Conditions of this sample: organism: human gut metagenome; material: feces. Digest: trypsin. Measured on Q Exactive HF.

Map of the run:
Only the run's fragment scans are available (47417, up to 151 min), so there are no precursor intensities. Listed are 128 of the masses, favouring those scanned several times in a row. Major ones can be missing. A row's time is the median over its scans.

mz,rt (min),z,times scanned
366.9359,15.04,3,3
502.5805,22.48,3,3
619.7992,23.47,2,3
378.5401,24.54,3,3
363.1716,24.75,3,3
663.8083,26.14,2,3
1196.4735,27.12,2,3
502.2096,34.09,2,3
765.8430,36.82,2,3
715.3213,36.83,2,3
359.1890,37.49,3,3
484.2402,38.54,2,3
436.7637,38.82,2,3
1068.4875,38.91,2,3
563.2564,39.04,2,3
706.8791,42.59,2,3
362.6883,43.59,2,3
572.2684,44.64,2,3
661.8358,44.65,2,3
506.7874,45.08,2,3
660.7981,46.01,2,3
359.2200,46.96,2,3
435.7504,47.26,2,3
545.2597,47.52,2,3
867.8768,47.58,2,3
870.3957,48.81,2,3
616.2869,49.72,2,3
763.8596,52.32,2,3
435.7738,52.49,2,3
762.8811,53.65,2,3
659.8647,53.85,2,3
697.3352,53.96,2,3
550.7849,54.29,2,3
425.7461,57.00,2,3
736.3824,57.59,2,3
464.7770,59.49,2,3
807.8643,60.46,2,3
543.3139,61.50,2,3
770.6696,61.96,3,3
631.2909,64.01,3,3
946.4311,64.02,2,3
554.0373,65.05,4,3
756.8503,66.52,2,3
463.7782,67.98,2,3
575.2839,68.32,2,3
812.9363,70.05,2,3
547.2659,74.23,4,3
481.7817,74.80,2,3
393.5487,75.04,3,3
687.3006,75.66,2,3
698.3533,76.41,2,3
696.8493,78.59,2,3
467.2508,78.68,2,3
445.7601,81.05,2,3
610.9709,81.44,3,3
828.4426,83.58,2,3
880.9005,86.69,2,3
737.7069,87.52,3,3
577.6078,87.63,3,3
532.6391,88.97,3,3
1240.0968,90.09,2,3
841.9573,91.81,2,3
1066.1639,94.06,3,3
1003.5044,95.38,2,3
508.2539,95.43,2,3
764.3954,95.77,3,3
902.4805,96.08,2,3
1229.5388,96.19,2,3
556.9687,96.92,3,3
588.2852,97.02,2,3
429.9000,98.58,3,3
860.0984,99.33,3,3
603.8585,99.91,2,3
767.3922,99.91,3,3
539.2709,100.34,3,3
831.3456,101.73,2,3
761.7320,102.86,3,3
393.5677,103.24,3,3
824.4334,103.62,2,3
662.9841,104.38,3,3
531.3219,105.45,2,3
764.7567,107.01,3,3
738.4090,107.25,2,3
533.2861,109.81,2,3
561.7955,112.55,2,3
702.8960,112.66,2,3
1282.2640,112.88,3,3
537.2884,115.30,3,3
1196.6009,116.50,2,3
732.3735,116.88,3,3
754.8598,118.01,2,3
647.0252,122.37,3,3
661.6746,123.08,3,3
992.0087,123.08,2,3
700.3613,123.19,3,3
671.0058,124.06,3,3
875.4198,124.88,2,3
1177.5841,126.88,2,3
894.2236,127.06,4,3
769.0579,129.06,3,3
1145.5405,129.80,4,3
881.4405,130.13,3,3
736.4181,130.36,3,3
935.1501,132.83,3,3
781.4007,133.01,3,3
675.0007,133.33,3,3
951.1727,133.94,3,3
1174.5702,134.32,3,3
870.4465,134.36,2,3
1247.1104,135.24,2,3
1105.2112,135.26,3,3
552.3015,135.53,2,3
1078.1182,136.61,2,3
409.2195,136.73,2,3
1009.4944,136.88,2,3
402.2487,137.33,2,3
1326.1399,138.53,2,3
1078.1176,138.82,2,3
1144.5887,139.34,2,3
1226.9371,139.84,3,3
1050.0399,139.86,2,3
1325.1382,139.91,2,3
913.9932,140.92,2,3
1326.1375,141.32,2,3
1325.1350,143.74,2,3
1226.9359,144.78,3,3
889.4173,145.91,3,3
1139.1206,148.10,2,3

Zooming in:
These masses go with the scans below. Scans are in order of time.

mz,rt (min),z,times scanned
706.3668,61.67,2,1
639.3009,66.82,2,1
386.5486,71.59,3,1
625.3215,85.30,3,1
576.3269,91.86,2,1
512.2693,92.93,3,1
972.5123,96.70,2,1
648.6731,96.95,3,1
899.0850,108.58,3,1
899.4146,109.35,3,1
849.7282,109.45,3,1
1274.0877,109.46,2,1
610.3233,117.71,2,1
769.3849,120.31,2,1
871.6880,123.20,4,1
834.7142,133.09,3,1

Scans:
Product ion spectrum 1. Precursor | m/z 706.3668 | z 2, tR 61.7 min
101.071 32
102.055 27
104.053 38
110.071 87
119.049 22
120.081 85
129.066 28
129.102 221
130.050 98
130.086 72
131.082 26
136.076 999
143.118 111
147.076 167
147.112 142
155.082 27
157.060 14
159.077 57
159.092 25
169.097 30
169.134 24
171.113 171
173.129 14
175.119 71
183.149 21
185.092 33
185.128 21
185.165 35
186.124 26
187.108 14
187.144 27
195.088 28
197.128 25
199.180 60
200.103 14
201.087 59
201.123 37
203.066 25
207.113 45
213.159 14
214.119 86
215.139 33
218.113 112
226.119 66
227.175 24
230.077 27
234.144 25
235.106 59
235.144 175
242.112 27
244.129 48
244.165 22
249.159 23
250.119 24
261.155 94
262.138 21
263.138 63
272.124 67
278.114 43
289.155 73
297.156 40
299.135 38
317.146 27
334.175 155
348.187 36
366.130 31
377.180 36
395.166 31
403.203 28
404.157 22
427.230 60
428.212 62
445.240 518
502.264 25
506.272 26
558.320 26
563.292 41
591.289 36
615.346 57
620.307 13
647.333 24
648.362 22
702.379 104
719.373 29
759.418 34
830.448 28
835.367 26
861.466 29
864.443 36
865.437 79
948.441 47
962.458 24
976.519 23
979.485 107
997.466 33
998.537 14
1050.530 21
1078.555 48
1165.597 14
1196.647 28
Annotation: 147.112 is y(1), 261.155 is y(2), 348.187 is y(3), 445.240 is y(4), 558.320 is y(5), 615.346 is y(6), 702.379 is y(7), 865.437 is y(8), 979.485 is y(9), 1078.555 is y(10), 171.113 is b(2), 334.175 is b(3), 129.102 is y(1)-18, 130.086 is y(1)-17, 244.129 is y(2)-17, 427.230 is y(4)-18, 428.212 is y(4)-17, 962.458 is y(9)-17, 143.118 is a(2), 185.092 is internal-PS, 186.124 is internal-VN-28, 207.113 is internal-AY-28, 214.119 is internal-VN, 235.106 is internal-AY, 235.144 is internal-YV-28, 250.119 is internal-NY-28, 263.138 is internal-YV, 278.114 is internal-NY, 299.135 is internal-PSN, 377.180 is internal-YVN, 136.076 is immonium Y
First choice: VAYVNYSGLPSNK (99%)

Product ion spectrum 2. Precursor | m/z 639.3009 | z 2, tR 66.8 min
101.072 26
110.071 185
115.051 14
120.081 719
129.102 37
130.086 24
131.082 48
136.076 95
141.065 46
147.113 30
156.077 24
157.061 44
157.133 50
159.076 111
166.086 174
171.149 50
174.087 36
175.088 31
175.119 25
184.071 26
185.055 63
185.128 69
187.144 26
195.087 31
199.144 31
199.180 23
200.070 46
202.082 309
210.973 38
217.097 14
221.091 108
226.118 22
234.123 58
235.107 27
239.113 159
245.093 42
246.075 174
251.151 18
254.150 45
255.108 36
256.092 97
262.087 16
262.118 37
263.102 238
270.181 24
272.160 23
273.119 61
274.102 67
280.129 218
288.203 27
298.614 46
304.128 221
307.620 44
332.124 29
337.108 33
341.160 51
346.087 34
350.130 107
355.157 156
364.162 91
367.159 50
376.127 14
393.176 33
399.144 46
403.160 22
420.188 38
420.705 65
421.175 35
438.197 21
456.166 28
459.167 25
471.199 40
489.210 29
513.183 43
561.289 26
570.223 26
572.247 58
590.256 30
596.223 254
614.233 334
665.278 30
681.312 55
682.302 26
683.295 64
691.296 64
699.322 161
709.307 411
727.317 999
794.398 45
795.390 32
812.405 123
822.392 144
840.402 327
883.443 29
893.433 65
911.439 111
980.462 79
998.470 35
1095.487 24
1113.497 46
Annotation: 166.086 is y(1), 280.129 is y(2), 367.159 is y(3), 438.197 is y(4), 239.113 is b(2), 399.144 is b(3), 456.166 is b(4), 513.183 is b(5), 614.233 is b(6), 307.620 is b(6)(2+), 727.317 is b(7), 364.162 is b(7)(2+), 840.402 is b(8), 420.705 is b(8)(2+), 911.439 is b(9), 998.470 is b(10), 262.118 is y(2)-18, 263.102 is y(2)-17, 350.130 is y(3)-17, 420.188 is y(4)-18, 421.175 is y(4)-17, 596.223 is b(6)-18, 298.614 is b(6)-18(2+), 709.307 is b(7)-18, 355.157 is b(7)-18(2+), 822.392 is b(8)-18, 893.433 is b(9)-18, 980.462 is b(10)-18, 1095.487 is b(11)-17, 699.322 is a(7), 812.405 is a(8), 883.443 is a(9), 115.051 is internal-GG, 131.082 is internal-GT-28, 141.065 is internal-GT-18, 157.133 is internal-IA-28, 159.076 is internal-GT, 174.087 is internal-SN-28, 184.071 is internal-SN-18, 185.128 is internal-IA, 202.082 is internal-SN, 254.150 is internal-GTL-18, 255.108 is internal-ASN-18, 262.087 is internal-TC[+57.0215], 272.160 is internal-GTL, 273.119 is internal-ASN, 376.127 is internal-TC[+57.0215]GG, 110.071 is immonium H, 120.081 is immonium F
First choice: HTC[+57.0215]GGTLIASNF (99%)

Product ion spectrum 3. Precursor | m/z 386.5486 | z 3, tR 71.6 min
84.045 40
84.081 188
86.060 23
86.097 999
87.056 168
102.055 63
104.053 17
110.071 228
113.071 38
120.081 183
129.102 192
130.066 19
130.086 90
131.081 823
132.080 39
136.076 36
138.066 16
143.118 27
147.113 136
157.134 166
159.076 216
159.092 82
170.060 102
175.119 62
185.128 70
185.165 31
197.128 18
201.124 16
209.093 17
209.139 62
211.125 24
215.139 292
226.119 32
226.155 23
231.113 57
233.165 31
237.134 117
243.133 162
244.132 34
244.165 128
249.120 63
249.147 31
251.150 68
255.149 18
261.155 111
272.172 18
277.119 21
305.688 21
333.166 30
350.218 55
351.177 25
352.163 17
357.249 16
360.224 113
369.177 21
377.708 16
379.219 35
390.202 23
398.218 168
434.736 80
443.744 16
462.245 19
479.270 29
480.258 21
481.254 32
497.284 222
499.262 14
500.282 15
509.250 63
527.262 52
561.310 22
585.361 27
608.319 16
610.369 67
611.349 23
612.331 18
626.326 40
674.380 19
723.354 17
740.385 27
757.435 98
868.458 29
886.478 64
Annotation: 147.113 is y(1), 261.155 is y(2), 131.081 is y(2)(2+), 360.224 is y(3), 497.284 is y(4), 249.147 is y(4)(2+), 610.369 is y(5), 305.688 is y(5)(2+), 757.435 is y(6), 379.219 is y(6)(2+), 886.478 is y(7), 443.744 is y(7)(2+), 500.282 is y(8)(2+), 159.076 is b(2), 129.102 is y(1)-18, 130.086 is y(1)-17, 244.132 is y(2)-17, 479.270 is y(4)-18, 480.258 is y(4)-17, 434.736 is y(7)-18(2+), 244.165 is a(3), 157.134 is internal-AL-28, 185.128 is internal-AL, 209.139 is internal-HV-28, 215.139 is internal-LE-28, 237.134 is internal-HV, 243.133 is internal-LE, 251.150 is internal-LH, 277.119 is internal-EF, 350.218 is internal-LHV, 351.177 is internal-HVN, 390.202 is internal-LEF, 398.218 is internal-FLH, 527.262 is internal-EFLH, 84.045 is immonium E-18, 84.081 is immonium K-17, 86.097 is immonium L/I, 87.056 is immonium N, 102.055 is immonium E, 110.071 is immonium H, 120.081 is immonium F
First choice: SALEFLHVNK (99%)

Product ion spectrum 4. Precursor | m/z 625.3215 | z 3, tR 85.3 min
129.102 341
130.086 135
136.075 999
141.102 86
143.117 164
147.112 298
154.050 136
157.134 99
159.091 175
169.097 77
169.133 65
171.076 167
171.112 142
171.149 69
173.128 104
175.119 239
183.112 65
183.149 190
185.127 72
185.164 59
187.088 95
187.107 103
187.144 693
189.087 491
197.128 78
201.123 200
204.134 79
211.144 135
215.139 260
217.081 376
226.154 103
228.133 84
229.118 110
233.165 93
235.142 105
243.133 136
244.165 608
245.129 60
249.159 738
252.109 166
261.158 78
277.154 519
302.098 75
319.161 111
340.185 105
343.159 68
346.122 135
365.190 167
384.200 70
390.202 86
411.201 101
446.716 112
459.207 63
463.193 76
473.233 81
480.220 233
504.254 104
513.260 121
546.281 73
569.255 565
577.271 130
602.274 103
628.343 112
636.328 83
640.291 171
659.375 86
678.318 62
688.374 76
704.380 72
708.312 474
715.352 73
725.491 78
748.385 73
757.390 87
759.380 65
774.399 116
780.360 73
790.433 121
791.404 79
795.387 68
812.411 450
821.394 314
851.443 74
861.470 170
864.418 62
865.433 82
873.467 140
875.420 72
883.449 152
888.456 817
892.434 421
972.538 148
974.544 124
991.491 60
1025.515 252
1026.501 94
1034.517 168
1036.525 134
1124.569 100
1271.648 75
Annotation: 147.112 is y(1), 244.165 is y(2), 473.233 is y(4), 602.274 is y(5), 715.352 is y(6), 812.411 is y(7), 883.449 is y(8), 252.109 is b(2), 365.190 is b(3), 480.220 is b(4), 577.271 is b(5), 708.312 is b(6), 821.394 is b(7), 411.201 is b(7)(2+), 892.434 is b(8), 446.716 is b(8)(2+), 991.491 is b(9), 864.418 is b(16)(2+), 129.102 is y(1)-18, 130.086 is y(1)-17, 226.154 is y(2)-18, 795.387 is y(7)-17, 865.433 is y(8)-18, 1036.525 is y(10)-17, 463.193 is b(4)-17, 340.185 is internal-PLE, 569.255 is internal-PLEND
First choice: NHIDPMLAVAPLENDPK (99%)

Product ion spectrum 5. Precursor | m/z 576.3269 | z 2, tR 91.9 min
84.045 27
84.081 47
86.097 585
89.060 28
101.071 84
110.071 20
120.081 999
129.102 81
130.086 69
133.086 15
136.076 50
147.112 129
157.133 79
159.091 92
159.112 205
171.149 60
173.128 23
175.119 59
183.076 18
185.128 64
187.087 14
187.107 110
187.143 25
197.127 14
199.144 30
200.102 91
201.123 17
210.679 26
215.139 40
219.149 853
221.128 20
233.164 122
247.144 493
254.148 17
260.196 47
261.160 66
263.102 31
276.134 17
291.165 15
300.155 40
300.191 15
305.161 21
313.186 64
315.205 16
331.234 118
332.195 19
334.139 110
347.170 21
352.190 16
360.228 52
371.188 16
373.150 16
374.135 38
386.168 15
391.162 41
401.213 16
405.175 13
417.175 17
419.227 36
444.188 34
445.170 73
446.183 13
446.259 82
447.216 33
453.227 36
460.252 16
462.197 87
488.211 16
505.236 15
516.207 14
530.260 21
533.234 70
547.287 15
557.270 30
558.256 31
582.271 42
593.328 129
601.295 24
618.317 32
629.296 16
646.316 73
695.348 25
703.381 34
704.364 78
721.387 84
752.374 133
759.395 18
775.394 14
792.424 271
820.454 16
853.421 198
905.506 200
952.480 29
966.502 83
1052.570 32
Annotation: 147.112 is y(1), 260.196 is y(2), 331.234 is y(3), 446.259 is y(4), 593.328 is y(5), 721.387 is y(6), 792.424 is y(7), 905.506 is y(8), 1052.570 is y(9), 247.144 is b(2), 360.228 is b(3), 129.102 is y(1)-18, 130.086 is y(1)-17, 703.381 is y(6)-18, 704.364 is y(6)-17, 352.190 is y(6)-18(2+), 775.394 is y(7)-17, 219.149 is a(2), 157.133 is internal-LA-28, 185.128 is internal-LA, 200.102 is internal-AQ, 233.164 is internal-FL-28, 261.160 is internal-FL, 263.102 is internal-FD, 276.134 is internal-QF, 300.155 is internal-DAI, 313.186 is internal-LAQ, 332.195 is internal-FLA, 334.139 is internal-FDA, 347.170 is internal-AQF, 391.162 is internal-QFD, 460.252 is internal-FLAQ, 462.197 is internal-AQFD, 84.045 is immonium Q-17, 84.081 is immonium K-17, 86.097 is immonium L/I, 101.071 is immonium Q, 120.081 is immonium F
First choice: VFLAQFDAIK (99%)

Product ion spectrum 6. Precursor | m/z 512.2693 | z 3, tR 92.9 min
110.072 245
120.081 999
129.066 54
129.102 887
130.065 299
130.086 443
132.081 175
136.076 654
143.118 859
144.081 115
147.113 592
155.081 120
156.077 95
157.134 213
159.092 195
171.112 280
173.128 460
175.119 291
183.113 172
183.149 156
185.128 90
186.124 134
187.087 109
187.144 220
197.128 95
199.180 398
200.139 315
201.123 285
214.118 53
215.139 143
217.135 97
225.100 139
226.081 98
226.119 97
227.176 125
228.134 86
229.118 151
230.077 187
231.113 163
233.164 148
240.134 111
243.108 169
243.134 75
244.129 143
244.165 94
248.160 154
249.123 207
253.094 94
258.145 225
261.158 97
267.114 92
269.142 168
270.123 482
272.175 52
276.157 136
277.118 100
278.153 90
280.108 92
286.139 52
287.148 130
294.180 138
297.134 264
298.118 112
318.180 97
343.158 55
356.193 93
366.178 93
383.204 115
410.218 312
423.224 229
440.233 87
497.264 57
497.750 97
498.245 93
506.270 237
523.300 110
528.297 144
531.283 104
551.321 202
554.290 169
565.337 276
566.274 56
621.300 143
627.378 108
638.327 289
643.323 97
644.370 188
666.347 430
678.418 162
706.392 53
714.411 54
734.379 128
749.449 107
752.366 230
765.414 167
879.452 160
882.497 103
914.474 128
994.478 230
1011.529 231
Annotation: 147.113 is y(1), 276.157 is y(2), 423.224 is y(3), 551.321 is y(4), 666.347 is y(5), 765.414 is y(6), 383.204 is y(6)(2+), 879.452 is y(7), 440.233 is y(7)(2+), 994.478 is y(8), 497.750 is y(8)(2+), 554.290 is y(9)(2+), 129.102 is y(1)-18, 130.086 is y(1)-17, 258.145 is y(2)-18, 297.134 is b(2)-18, 298.118 is b(2)-17, 410.218 is b(3)-18, 523.300 is b(4)-18, 638.327 is b(5)-18, 752.366 is b(6)-18, 287.148 is a(2), 506.270 is precursor-18(3+), 120.081 is immonium F, 159.092 is immonium W
First choice: QWLLDNVDKFEK (99%)

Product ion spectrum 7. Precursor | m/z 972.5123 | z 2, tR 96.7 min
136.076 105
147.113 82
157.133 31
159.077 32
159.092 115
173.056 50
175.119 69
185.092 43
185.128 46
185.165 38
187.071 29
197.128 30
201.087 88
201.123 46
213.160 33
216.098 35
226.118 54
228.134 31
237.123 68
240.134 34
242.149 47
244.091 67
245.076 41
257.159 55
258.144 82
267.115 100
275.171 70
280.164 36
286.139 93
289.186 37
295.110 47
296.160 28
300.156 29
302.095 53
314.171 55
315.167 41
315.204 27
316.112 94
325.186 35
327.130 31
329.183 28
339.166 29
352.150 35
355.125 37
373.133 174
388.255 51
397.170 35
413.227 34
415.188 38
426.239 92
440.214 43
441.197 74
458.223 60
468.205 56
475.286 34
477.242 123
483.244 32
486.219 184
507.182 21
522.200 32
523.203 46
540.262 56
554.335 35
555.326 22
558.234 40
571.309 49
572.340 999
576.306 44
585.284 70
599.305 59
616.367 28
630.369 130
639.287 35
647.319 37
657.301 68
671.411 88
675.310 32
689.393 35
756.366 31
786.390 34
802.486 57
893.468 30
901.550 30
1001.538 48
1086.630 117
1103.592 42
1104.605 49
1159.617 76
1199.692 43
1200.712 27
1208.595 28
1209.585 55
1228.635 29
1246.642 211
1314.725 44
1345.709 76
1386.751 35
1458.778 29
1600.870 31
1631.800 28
Annotation: 147.113 is y(1), 275.171 is y(2), 388.255 is y(3), 475.286 is y(4), 572.340 is y(5), 671.411 is y(6), 1001.538 is y(9), 1159.617 is y(11), 1246.642 is y(12), 1345.709 is y(13), 286.139 is b(3), 486.219 is b(5), 599.305 is b(6), 257.159 is y(2)-18, 554.335 is y(5)-18, 571.309 is y(11)-18(2+), 1228.635 is y(12)-18, 397.170 is b(4)-18, 468.205 is b(5)-18, 258.144 is a(3), 458.223 is a(5), 216.098 is internal-GTG, 296.160 is internal-EAL-18, 314.171 is internal-EAL, 316.112 is internal-DEA, 329.183 is internal-SLQ, 373.133 is internal-GDEA, 159.092 is immonium W
First choice: IGDEALVSGTGSWVPSLQK (99%)

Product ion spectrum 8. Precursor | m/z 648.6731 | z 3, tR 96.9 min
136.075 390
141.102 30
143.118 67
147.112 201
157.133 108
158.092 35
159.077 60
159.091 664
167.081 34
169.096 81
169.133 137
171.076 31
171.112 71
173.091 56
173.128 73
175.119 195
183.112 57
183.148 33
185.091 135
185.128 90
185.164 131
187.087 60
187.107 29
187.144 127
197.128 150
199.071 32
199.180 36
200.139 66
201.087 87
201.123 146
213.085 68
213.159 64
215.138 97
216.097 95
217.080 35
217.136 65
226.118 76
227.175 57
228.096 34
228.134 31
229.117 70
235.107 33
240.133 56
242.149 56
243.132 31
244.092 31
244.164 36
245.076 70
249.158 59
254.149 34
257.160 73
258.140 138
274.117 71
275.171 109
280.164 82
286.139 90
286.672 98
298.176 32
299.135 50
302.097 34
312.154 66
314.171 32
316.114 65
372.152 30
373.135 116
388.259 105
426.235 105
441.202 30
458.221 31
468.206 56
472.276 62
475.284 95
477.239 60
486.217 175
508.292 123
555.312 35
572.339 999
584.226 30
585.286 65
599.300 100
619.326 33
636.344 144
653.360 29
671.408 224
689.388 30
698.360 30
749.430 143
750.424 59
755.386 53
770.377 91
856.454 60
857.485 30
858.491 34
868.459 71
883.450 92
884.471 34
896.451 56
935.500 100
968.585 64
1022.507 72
The same neutral mass as scan 7, at another charge and at about the same time. Recurring here: that scan's b(5), b(6), y(1), y(2), y(3), y(4), y(5) and y(6).
Annotation: 147.112 is y(1), 275.171 is y(2), 388.259 is y(3), 475.284 is y(4), 572.339 is y(5), 286.672 is y(5)(2+), 671.408 is y(6), 857.485 is y(7), 171.112 is b(2), 286.139 is b(3), 486.217 is b(5), 599.300 is b(6), 698.360 is b(7), 257.160 is y(2)-18, 555.312 is y(5)-17, 468.206 is b(5)-18, 143.118 is a(2), 258.140 is a(3), 458.221 is a(5), 216.097 is internal-GTG, 280.164 is internal-PSL-18, 298.176 is internal-PSL, 302.097 is internal-GDE, 314.171 is internal-EAL, 316.114 is internal-DEA, 373.135 is internal-GDEA, 426.235 is internal-PSLQ, 159.091 is immonium W
First choice: IGDEALVSGTGSWVPSLQK (99%)

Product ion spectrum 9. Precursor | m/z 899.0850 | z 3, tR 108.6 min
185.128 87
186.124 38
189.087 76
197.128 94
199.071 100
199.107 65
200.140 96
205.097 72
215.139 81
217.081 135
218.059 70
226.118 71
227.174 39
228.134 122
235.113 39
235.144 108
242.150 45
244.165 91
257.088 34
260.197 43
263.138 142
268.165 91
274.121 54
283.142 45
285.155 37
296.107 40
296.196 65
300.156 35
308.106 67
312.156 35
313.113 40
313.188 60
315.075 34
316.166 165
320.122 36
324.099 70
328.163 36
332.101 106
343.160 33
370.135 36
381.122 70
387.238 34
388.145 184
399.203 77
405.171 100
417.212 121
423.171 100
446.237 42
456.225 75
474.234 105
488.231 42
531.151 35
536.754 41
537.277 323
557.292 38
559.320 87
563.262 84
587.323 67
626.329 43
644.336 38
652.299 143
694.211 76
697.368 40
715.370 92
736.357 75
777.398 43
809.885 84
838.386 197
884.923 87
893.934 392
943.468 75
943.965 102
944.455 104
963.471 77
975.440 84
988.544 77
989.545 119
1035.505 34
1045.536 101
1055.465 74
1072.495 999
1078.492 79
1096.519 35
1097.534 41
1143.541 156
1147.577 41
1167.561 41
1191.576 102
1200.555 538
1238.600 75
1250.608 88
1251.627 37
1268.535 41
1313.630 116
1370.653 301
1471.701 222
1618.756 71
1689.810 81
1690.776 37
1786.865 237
Annotation: 537.277 is y(4), 652.299 is y(5), 838.386 is y(6), 975.440 is y(7), 488.231 is y(7)(2+), 1072.495 is y(8), 536.754 is y(8)(2+), 1143.541 is y(9), 1200.555 is y(10), 1313.630 is y(11), 1370.653 is y(12), 1471.701 is y(13), 736.357 is y(13)(2+), 1618.756 is y(14), 809.885 is y(14)(2+), 1689.810 is y(15), 1786.865 is y(16), 893.934 is y(16)(2+), 943.468 is y(17)(2+), 217.081 is b(2), 388.145 is b(4), 1055.465 is y(8)-17, 563.262 is y(9)-18(2+), 884.923 is y(16)-18(2+), 199.071 is b(2)-18, 313.113 is b(3)-18, 370.135 is b(4)-18, 531.151 is b(5)-17, 694.211 is b(6)-17, 189.087 is a(2), 197.128 is internal-VP, 218.059 is internal-GC[+57.0215], 226.118 is internal-GAP, 228.134 is internal-GLG, 235.144 is internal-YV-28, 242.150 is internal-LGA, 263.138 is internal-YV, 268.165 is internal-VPA, 296.107 is internal-C[+57.0215]Y-28, 296.196 is internal-VVP, 316.166 is internal-PAF, 324.099 is internal-C[+57.0215]Y, 332.101 is internal-NGC[+57.0215], 381.122 is internal-GC[+57.0215]Y, 417.212 is internal-PAFT, 423.171 is internal-C[+57.0215]YV, 474.234 is internal-PAFTG, 943.965 is y(17)(2+) 13C
First choice: DTNGC[+57.0215]YVVPAFTGLGAPHWDQYAR (99%)

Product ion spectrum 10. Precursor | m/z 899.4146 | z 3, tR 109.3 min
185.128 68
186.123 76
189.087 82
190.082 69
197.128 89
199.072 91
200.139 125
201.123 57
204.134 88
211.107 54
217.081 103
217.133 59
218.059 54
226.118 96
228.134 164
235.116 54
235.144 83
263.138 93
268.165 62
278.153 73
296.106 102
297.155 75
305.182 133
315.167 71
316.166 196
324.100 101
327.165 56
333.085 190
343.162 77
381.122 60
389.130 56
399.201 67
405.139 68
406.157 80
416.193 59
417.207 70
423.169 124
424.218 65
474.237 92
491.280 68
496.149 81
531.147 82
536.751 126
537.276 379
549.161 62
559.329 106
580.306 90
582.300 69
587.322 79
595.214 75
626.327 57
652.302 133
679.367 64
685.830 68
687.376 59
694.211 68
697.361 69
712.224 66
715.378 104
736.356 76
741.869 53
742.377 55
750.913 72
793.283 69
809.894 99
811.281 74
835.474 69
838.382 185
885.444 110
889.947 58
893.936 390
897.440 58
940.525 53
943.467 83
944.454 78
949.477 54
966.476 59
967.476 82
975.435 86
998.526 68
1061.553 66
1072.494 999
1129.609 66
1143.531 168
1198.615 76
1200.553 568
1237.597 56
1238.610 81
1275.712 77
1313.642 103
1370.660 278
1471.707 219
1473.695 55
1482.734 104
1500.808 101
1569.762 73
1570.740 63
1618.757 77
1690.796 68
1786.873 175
Against scan 9, the neutral mass is about 0.99 Da heavier. Shared peaks include that scan's y(12), y(13), y(13)(2+), y(14), y(14)(2+), y(16), y(16)(2+) and y(17)(2+). Moved by the same mass: scan 9's b(4) to 389.130.
Annotation: 537.276 is y(4), 652.302 is y(5), 838.382 is y(6), 975.435 is y(7), 1072.494 is y(8), 536.751 is y(8)(2+), 1143.531 is y(9), 1200.553 is y(10), 1313.642 is y(11), 1370.660 is y(12), 685.830 is y(12)(2+), 1471.707 is y(13), 736.356 is y(13)(2+), 1618.757 is y(14), 809.894 is y(14)(2+), 1786.873 is y(16), 893.936 is y(16)(2+), 943.467 is y(17)(2+), 217.081 is b(2), 389.130 is b(4), 549.161 is b(5), 712.224 is b(6), 199.072 is b(2)-18, 531.147 is b(5)-18, 694.211 is b(6)-18, 793.283 is b(7)-18, 189.087 is a(2), 197.128 is internal-VP, 218.059 is internal-GC[+57.0215], 226.118 is internal-GAP, 228.134 is internal-GLG, 235.144 is internal-YV-28, 263.138 is internal-YV, 268.165 is internal-VPA, 296.106 is internal-C[+57.0215]Y-28, 316.166 is internal-PAF, 324.100 is internal-C[+57.0215]Y, 333.085 is internal-N[+0.9840]GC[+57.0215], 381.122 is internal-GC[+57.0215]Y, 423.169 is internal-C[+57.0215]YV, 474.237 is internal-PAFTG, 496.149 is internal-N[+0.9840]GC[+57.0215]Y, 587.322 is internal-PAFTGL
First choice: DTN[+0.9840]GC[+57.0215]YVVPAFTGLGAPHWDQYAR (95%)

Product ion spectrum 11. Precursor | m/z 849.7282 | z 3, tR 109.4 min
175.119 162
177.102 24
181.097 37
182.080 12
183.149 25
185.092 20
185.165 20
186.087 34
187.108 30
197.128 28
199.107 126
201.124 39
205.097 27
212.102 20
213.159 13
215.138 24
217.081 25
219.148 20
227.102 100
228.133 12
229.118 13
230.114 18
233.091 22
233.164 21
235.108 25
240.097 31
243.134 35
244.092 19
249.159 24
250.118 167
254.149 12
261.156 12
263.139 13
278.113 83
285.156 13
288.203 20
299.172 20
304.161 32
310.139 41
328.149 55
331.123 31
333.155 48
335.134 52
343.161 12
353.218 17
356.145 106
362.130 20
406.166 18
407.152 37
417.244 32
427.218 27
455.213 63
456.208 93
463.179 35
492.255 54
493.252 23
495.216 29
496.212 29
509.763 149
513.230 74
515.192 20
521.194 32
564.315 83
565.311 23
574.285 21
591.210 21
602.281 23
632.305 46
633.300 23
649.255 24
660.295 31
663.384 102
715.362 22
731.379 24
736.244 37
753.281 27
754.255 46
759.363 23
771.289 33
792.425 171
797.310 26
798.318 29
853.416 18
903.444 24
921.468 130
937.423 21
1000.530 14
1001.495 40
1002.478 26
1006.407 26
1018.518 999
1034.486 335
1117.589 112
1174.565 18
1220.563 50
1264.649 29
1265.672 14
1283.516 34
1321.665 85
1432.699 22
Annotation: 175.119 is y(1), 304.161 is y(2), 417.244 is y(3), 564.315 is y(4), 663.384 is y(5), 792.425 is y(6), 921.468 is y(7), 1018.518 is y(8), 509.763 is y(8)(2+), 1117.589 is y(9), 1264.649 is y(10), 1321.665 is y(11), 278.113 is b(2), 335.134 is b(3), 406.166 is b(4), 521.194 is b(5), 771.289 is b(7), 1283.516 is b(12), 903.444 is y(7)-18, 1001.495 is y(8)-17, 1432.699 is y(12)-17, 591.210 is b(6)-17, 753.281 is b(7)-18, 754.255 is b(7)-17, 250.118 is a(2), 177.102 is internal-GF-28, 181.097 is internal-PT-18, 186.087 is internal-QG, 197.128 is internal-VP, 199.107 is internal-PT, 201.124 is internal-EV-28, 205.097 is internal-GF, 215.138 is internal-LE-28, 227.102 is internal-PE, 229.118 is internal-EV, 243.134 is internal-LE, 244.092 is internal-GAD, 310.139 is internal-PTE-18, 328.149 is internal-PTE, 331.123 is internal-GADS, 333.155 is internal-QGF, 356.145 is internal-PEE, 455.213 is internal-VPEE, 456.208 is internal-PTEQ, 463.179 is internal-DSYP, 513.230 is internal-PTEQG, 602.281 is internal-PEEVF, 660.295 is internal-PTEQGF, 715.362 is internal-PEEVFL
First choice: NYGADSYPTEQGFVPEEVFLER (99%)

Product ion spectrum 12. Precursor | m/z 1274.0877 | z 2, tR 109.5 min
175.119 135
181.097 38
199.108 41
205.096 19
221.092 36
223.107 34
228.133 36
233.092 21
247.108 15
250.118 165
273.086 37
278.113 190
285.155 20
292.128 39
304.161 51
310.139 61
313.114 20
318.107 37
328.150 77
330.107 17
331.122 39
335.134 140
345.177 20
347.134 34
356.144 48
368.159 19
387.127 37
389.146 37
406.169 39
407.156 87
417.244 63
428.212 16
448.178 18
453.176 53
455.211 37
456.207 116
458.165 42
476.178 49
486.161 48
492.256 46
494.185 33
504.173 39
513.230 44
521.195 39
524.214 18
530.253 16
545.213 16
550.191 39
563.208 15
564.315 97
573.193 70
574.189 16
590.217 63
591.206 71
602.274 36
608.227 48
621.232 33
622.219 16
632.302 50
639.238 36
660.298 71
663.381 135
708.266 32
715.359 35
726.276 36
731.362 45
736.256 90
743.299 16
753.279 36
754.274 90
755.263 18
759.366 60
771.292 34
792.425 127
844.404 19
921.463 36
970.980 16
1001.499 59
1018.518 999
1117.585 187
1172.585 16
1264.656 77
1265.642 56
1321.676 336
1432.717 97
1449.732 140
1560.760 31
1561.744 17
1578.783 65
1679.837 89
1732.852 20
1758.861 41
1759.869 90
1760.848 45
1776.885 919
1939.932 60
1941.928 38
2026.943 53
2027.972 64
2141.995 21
The same neutral mass as scan 11, in a different charge state and at about the same time. The peaks in common include scan 11's y(4), y(5), y(6), y(7), y(8), y(9), y(10) and y(11).
Annotation: 175.119 is y(1), 304.161 is y(2), 417.244 is y(3), 564.315 is y(4), 663.381 is y(5), 792.425 is y(6), 921.463 is y(7), 1018.518 is y(8), 1117.585 is y(9), 1264.656 is y(10), 1321.676 is y(11), 1449.732 is y(12), 1578.783 is y(13), 1679.837 is y(14), 1776.885 is y(15), 1939.932 is y(16), 2141.995 is y(18), 278.113 is b(2), 335.134 is b(3), 406.169 is b(4), 521.195 is b(5), 608.227 is b(6), 771.292 is b(7), 1001.499 is y(8)-17, 1432.717 is y(12)-17, 1560.760 is y(13)-18, 1561.744 is y(13)-17, 1758.861 is y(15)-18, 318.107 is b(3)-17, 389.146 is b(4)-17, 504.173 is b(5)-17, 590.217 is b(6)-18, 591.206 is b(6)-17, 753.279 is b(7)-18, 754.274 is b(7)-17, 250.118 is a(2), 743.299 is a(7), 181.097 is internal-PT-18, 199.108 is internal-PT, 205.096 is internal-GF, 221.092 is internal-YG, 292.128 is internal-YGA, 310.139 is internal-PTE-18, 328.150 is internal-PTE, 331.122 is internal-GADS, 356.144 is internal-PEE, 407.156 is internal-YGAD, 455.211 is internal-VPEE, 456.207 is internal-PTEQ, 513.230 is internal-PTEQG, 660.298 is internal-PTEQGF
First choice: NYGADSYPTEQGFVPEEVFLER (99%)

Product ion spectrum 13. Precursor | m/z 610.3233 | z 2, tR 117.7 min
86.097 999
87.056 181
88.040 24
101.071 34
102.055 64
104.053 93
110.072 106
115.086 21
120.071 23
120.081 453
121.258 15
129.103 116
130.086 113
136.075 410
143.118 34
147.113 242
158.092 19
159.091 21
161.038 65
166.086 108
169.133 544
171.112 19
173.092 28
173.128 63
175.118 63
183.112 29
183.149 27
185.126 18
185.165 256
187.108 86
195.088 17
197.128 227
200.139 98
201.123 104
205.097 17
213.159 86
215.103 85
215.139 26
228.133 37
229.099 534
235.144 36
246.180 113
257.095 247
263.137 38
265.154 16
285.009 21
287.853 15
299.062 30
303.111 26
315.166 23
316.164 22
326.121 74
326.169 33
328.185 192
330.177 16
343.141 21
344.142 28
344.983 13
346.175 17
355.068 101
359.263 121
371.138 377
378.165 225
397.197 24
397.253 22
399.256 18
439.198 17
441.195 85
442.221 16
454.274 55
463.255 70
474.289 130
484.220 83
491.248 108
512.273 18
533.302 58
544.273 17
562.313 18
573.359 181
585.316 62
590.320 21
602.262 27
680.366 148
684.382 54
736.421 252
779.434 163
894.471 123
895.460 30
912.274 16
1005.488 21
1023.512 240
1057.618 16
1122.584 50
Annotation: nothing assigned
First choice: not identified

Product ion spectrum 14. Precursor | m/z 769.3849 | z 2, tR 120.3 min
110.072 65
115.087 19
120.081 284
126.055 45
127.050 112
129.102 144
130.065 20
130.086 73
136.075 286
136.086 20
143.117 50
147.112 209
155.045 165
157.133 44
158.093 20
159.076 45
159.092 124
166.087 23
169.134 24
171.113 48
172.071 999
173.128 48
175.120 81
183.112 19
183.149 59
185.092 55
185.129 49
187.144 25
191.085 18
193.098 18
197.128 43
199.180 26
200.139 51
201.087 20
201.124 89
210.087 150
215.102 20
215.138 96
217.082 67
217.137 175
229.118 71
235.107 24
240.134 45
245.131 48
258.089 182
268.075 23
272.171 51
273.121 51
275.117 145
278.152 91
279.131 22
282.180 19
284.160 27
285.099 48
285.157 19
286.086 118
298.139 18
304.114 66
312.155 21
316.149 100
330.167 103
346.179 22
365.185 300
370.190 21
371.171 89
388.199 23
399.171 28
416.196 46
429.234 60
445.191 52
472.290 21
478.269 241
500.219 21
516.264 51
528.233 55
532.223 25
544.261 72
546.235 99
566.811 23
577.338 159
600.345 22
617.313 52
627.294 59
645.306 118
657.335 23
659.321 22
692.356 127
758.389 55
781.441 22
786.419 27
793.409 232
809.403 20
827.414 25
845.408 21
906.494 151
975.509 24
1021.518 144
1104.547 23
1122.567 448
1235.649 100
Annotation: 147.112 is y(1), 278.152 is y(2), 365.185 is y(3), 478.269 is y(4), 577.338 is y(5), 793.409 is y(7), 906.494 is y(8), 1021.518 is y(9), 1122.567 is y(10), 1235.649 is y(11), 172.071 is b(2), 416.196 is b(4), 129.102 is y(1)-18, 130.086 is y(1)-17, 388.199 is y(7)-18(2+), 155.045 is b(2)-17, 285.099 is b(3)-18, 286.086 is b(3)-17, 399.171 is b(4)-17, 500.219 is b(5)-17, 275.117 is a(3), 173.128 is internal-LS-28, 183.112 is internal-LS-18, 187.144 is internal-IT-28, 197.128 is internal-IT-18, 201.124 is internal-LS, 215.102 is internal-DV, 215.138 is internal-IT, 217.082 is internal-TD, 217.137 is internal-MI-28, 229.118 is internal-DI, 245.131 is internal-MI, 298.139 is internal-TDV-18, 312.155 is internal-ITD-18, 316.149 is internal-TDV, 330.167 is internal-ITD, 346.179 is internal-MIT, 429.234 is internal-ITDV, 445.191 is internal-DITD
First choice: GNMITDITDVLSMK (99%)

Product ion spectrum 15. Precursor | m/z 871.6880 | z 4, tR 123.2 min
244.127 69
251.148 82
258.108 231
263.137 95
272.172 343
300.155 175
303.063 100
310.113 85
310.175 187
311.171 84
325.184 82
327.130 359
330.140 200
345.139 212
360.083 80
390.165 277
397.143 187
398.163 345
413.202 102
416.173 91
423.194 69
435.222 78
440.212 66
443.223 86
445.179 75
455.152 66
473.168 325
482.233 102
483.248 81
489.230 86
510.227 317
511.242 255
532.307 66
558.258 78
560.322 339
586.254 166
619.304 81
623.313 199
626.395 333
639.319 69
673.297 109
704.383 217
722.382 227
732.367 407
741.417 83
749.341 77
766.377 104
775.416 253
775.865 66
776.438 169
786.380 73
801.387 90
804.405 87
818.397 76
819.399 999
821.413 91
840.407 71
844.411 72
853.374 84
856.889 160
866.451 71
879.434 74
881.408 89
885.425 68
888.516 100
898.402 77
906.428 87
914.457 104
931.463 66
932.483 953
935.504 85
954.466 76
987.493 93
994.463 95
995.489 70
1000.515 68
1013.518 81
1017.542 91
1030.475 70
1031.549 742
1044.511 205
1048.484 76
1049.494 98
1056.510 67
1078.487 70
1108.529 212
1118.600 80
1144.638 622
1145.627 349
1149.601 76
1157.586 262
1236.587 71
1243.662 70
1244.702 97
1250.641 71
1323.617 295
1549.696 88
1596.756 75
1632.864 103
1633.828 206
Annotation: 310.175 is y(2), 560.322 is y(4), 732.367 is y(6), 819.399 is y(7), 932.483 is y(8), 1031.549 is y(9), 1144.638 is y(10), 1632.864 is y(14), 345.139 is b(4), 416.173 is b(5), 801.387 is y(7)-18, 327.130 is b(4)-18, 398.163 is b(5)-18, 786.380 is b(15)-18(2+), 1030.475 is b(19)-18(2+), 258.108 is internal-ADA, 300.155 is internal-DAI, 310.113 is internal-GDH, 330.140 is internal-SQN, 390.165 is internal-PEY, 397.143 is internal-SGDH, 443.223 is internal-ISQN
First choice: GTADAISQNIDFIDKFDPEYVLVLSGDHIYK (90%)

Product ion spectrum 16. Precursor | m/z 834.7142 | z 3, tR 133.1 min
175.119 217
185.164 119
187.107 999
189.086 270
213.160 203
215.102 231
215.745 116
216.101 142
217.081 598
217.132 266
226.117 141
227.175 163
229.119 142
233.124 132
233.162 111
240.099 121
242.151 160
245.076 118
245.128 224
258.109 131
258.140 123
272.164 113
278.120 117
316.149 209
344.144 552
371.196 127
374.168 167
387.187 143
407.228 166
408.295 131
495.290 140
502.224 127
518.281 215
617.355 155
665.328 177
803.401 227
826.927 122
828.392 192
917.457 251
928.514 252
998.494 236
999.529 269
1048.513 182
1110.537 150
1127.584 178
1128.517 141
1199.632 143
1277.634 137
Annotation: 518.281 is y(4), 617.355 is y(5), 1048.513 is y(8), 217.081 is b(2), 316.149 is b(3), 258.140 is y(2)-18, 387.187 is y(3)-18, 189.086 is a(2), 374.168 is internal-PFE
First choice: SEVMTC[+57.0215]MPFEQLMNWVLEEK at M+1 (90%)

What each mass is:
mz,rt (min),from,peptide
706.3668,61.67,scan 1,VAYVNYSGLPSNK
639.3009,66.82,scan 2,HTC[+57.0215]GGTLIASNF
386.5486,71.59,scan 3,SALEFLHVNK
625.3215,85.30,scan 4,NHIDPMLAVAPLENDPK
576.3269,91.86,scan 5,VFLAQFDAIK
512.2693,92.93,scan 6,QWLLDNVDKFEK
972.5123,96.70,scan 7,IGDEALVSGTGSWVPSLQK
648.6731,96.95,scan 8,IGDEALVSGTGSWVPSLQK
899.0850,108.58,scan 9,DTNGC[+57.0215]YVVPAFTGLGAPHWDQYAR
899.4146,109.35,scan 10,DTN[+0.9840]GC[+57.0215]YVVPAFTGLGAPHWDQYAR
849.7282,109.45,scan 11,NYGADSYPTEQGFVPEEVFLER
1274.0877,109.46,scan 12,NYGADSYPTEQGFVPEEVFLER
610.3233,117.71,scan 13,unknown
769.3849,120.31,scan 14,GNMITDITDVLSMK
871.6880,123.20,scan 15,GTADAISQNIDFIDKFDPEYVLVLSGDHIYK
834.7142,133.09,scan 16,SEVMTC[+57.0215]MPFEQLMNWVLEEK at M+1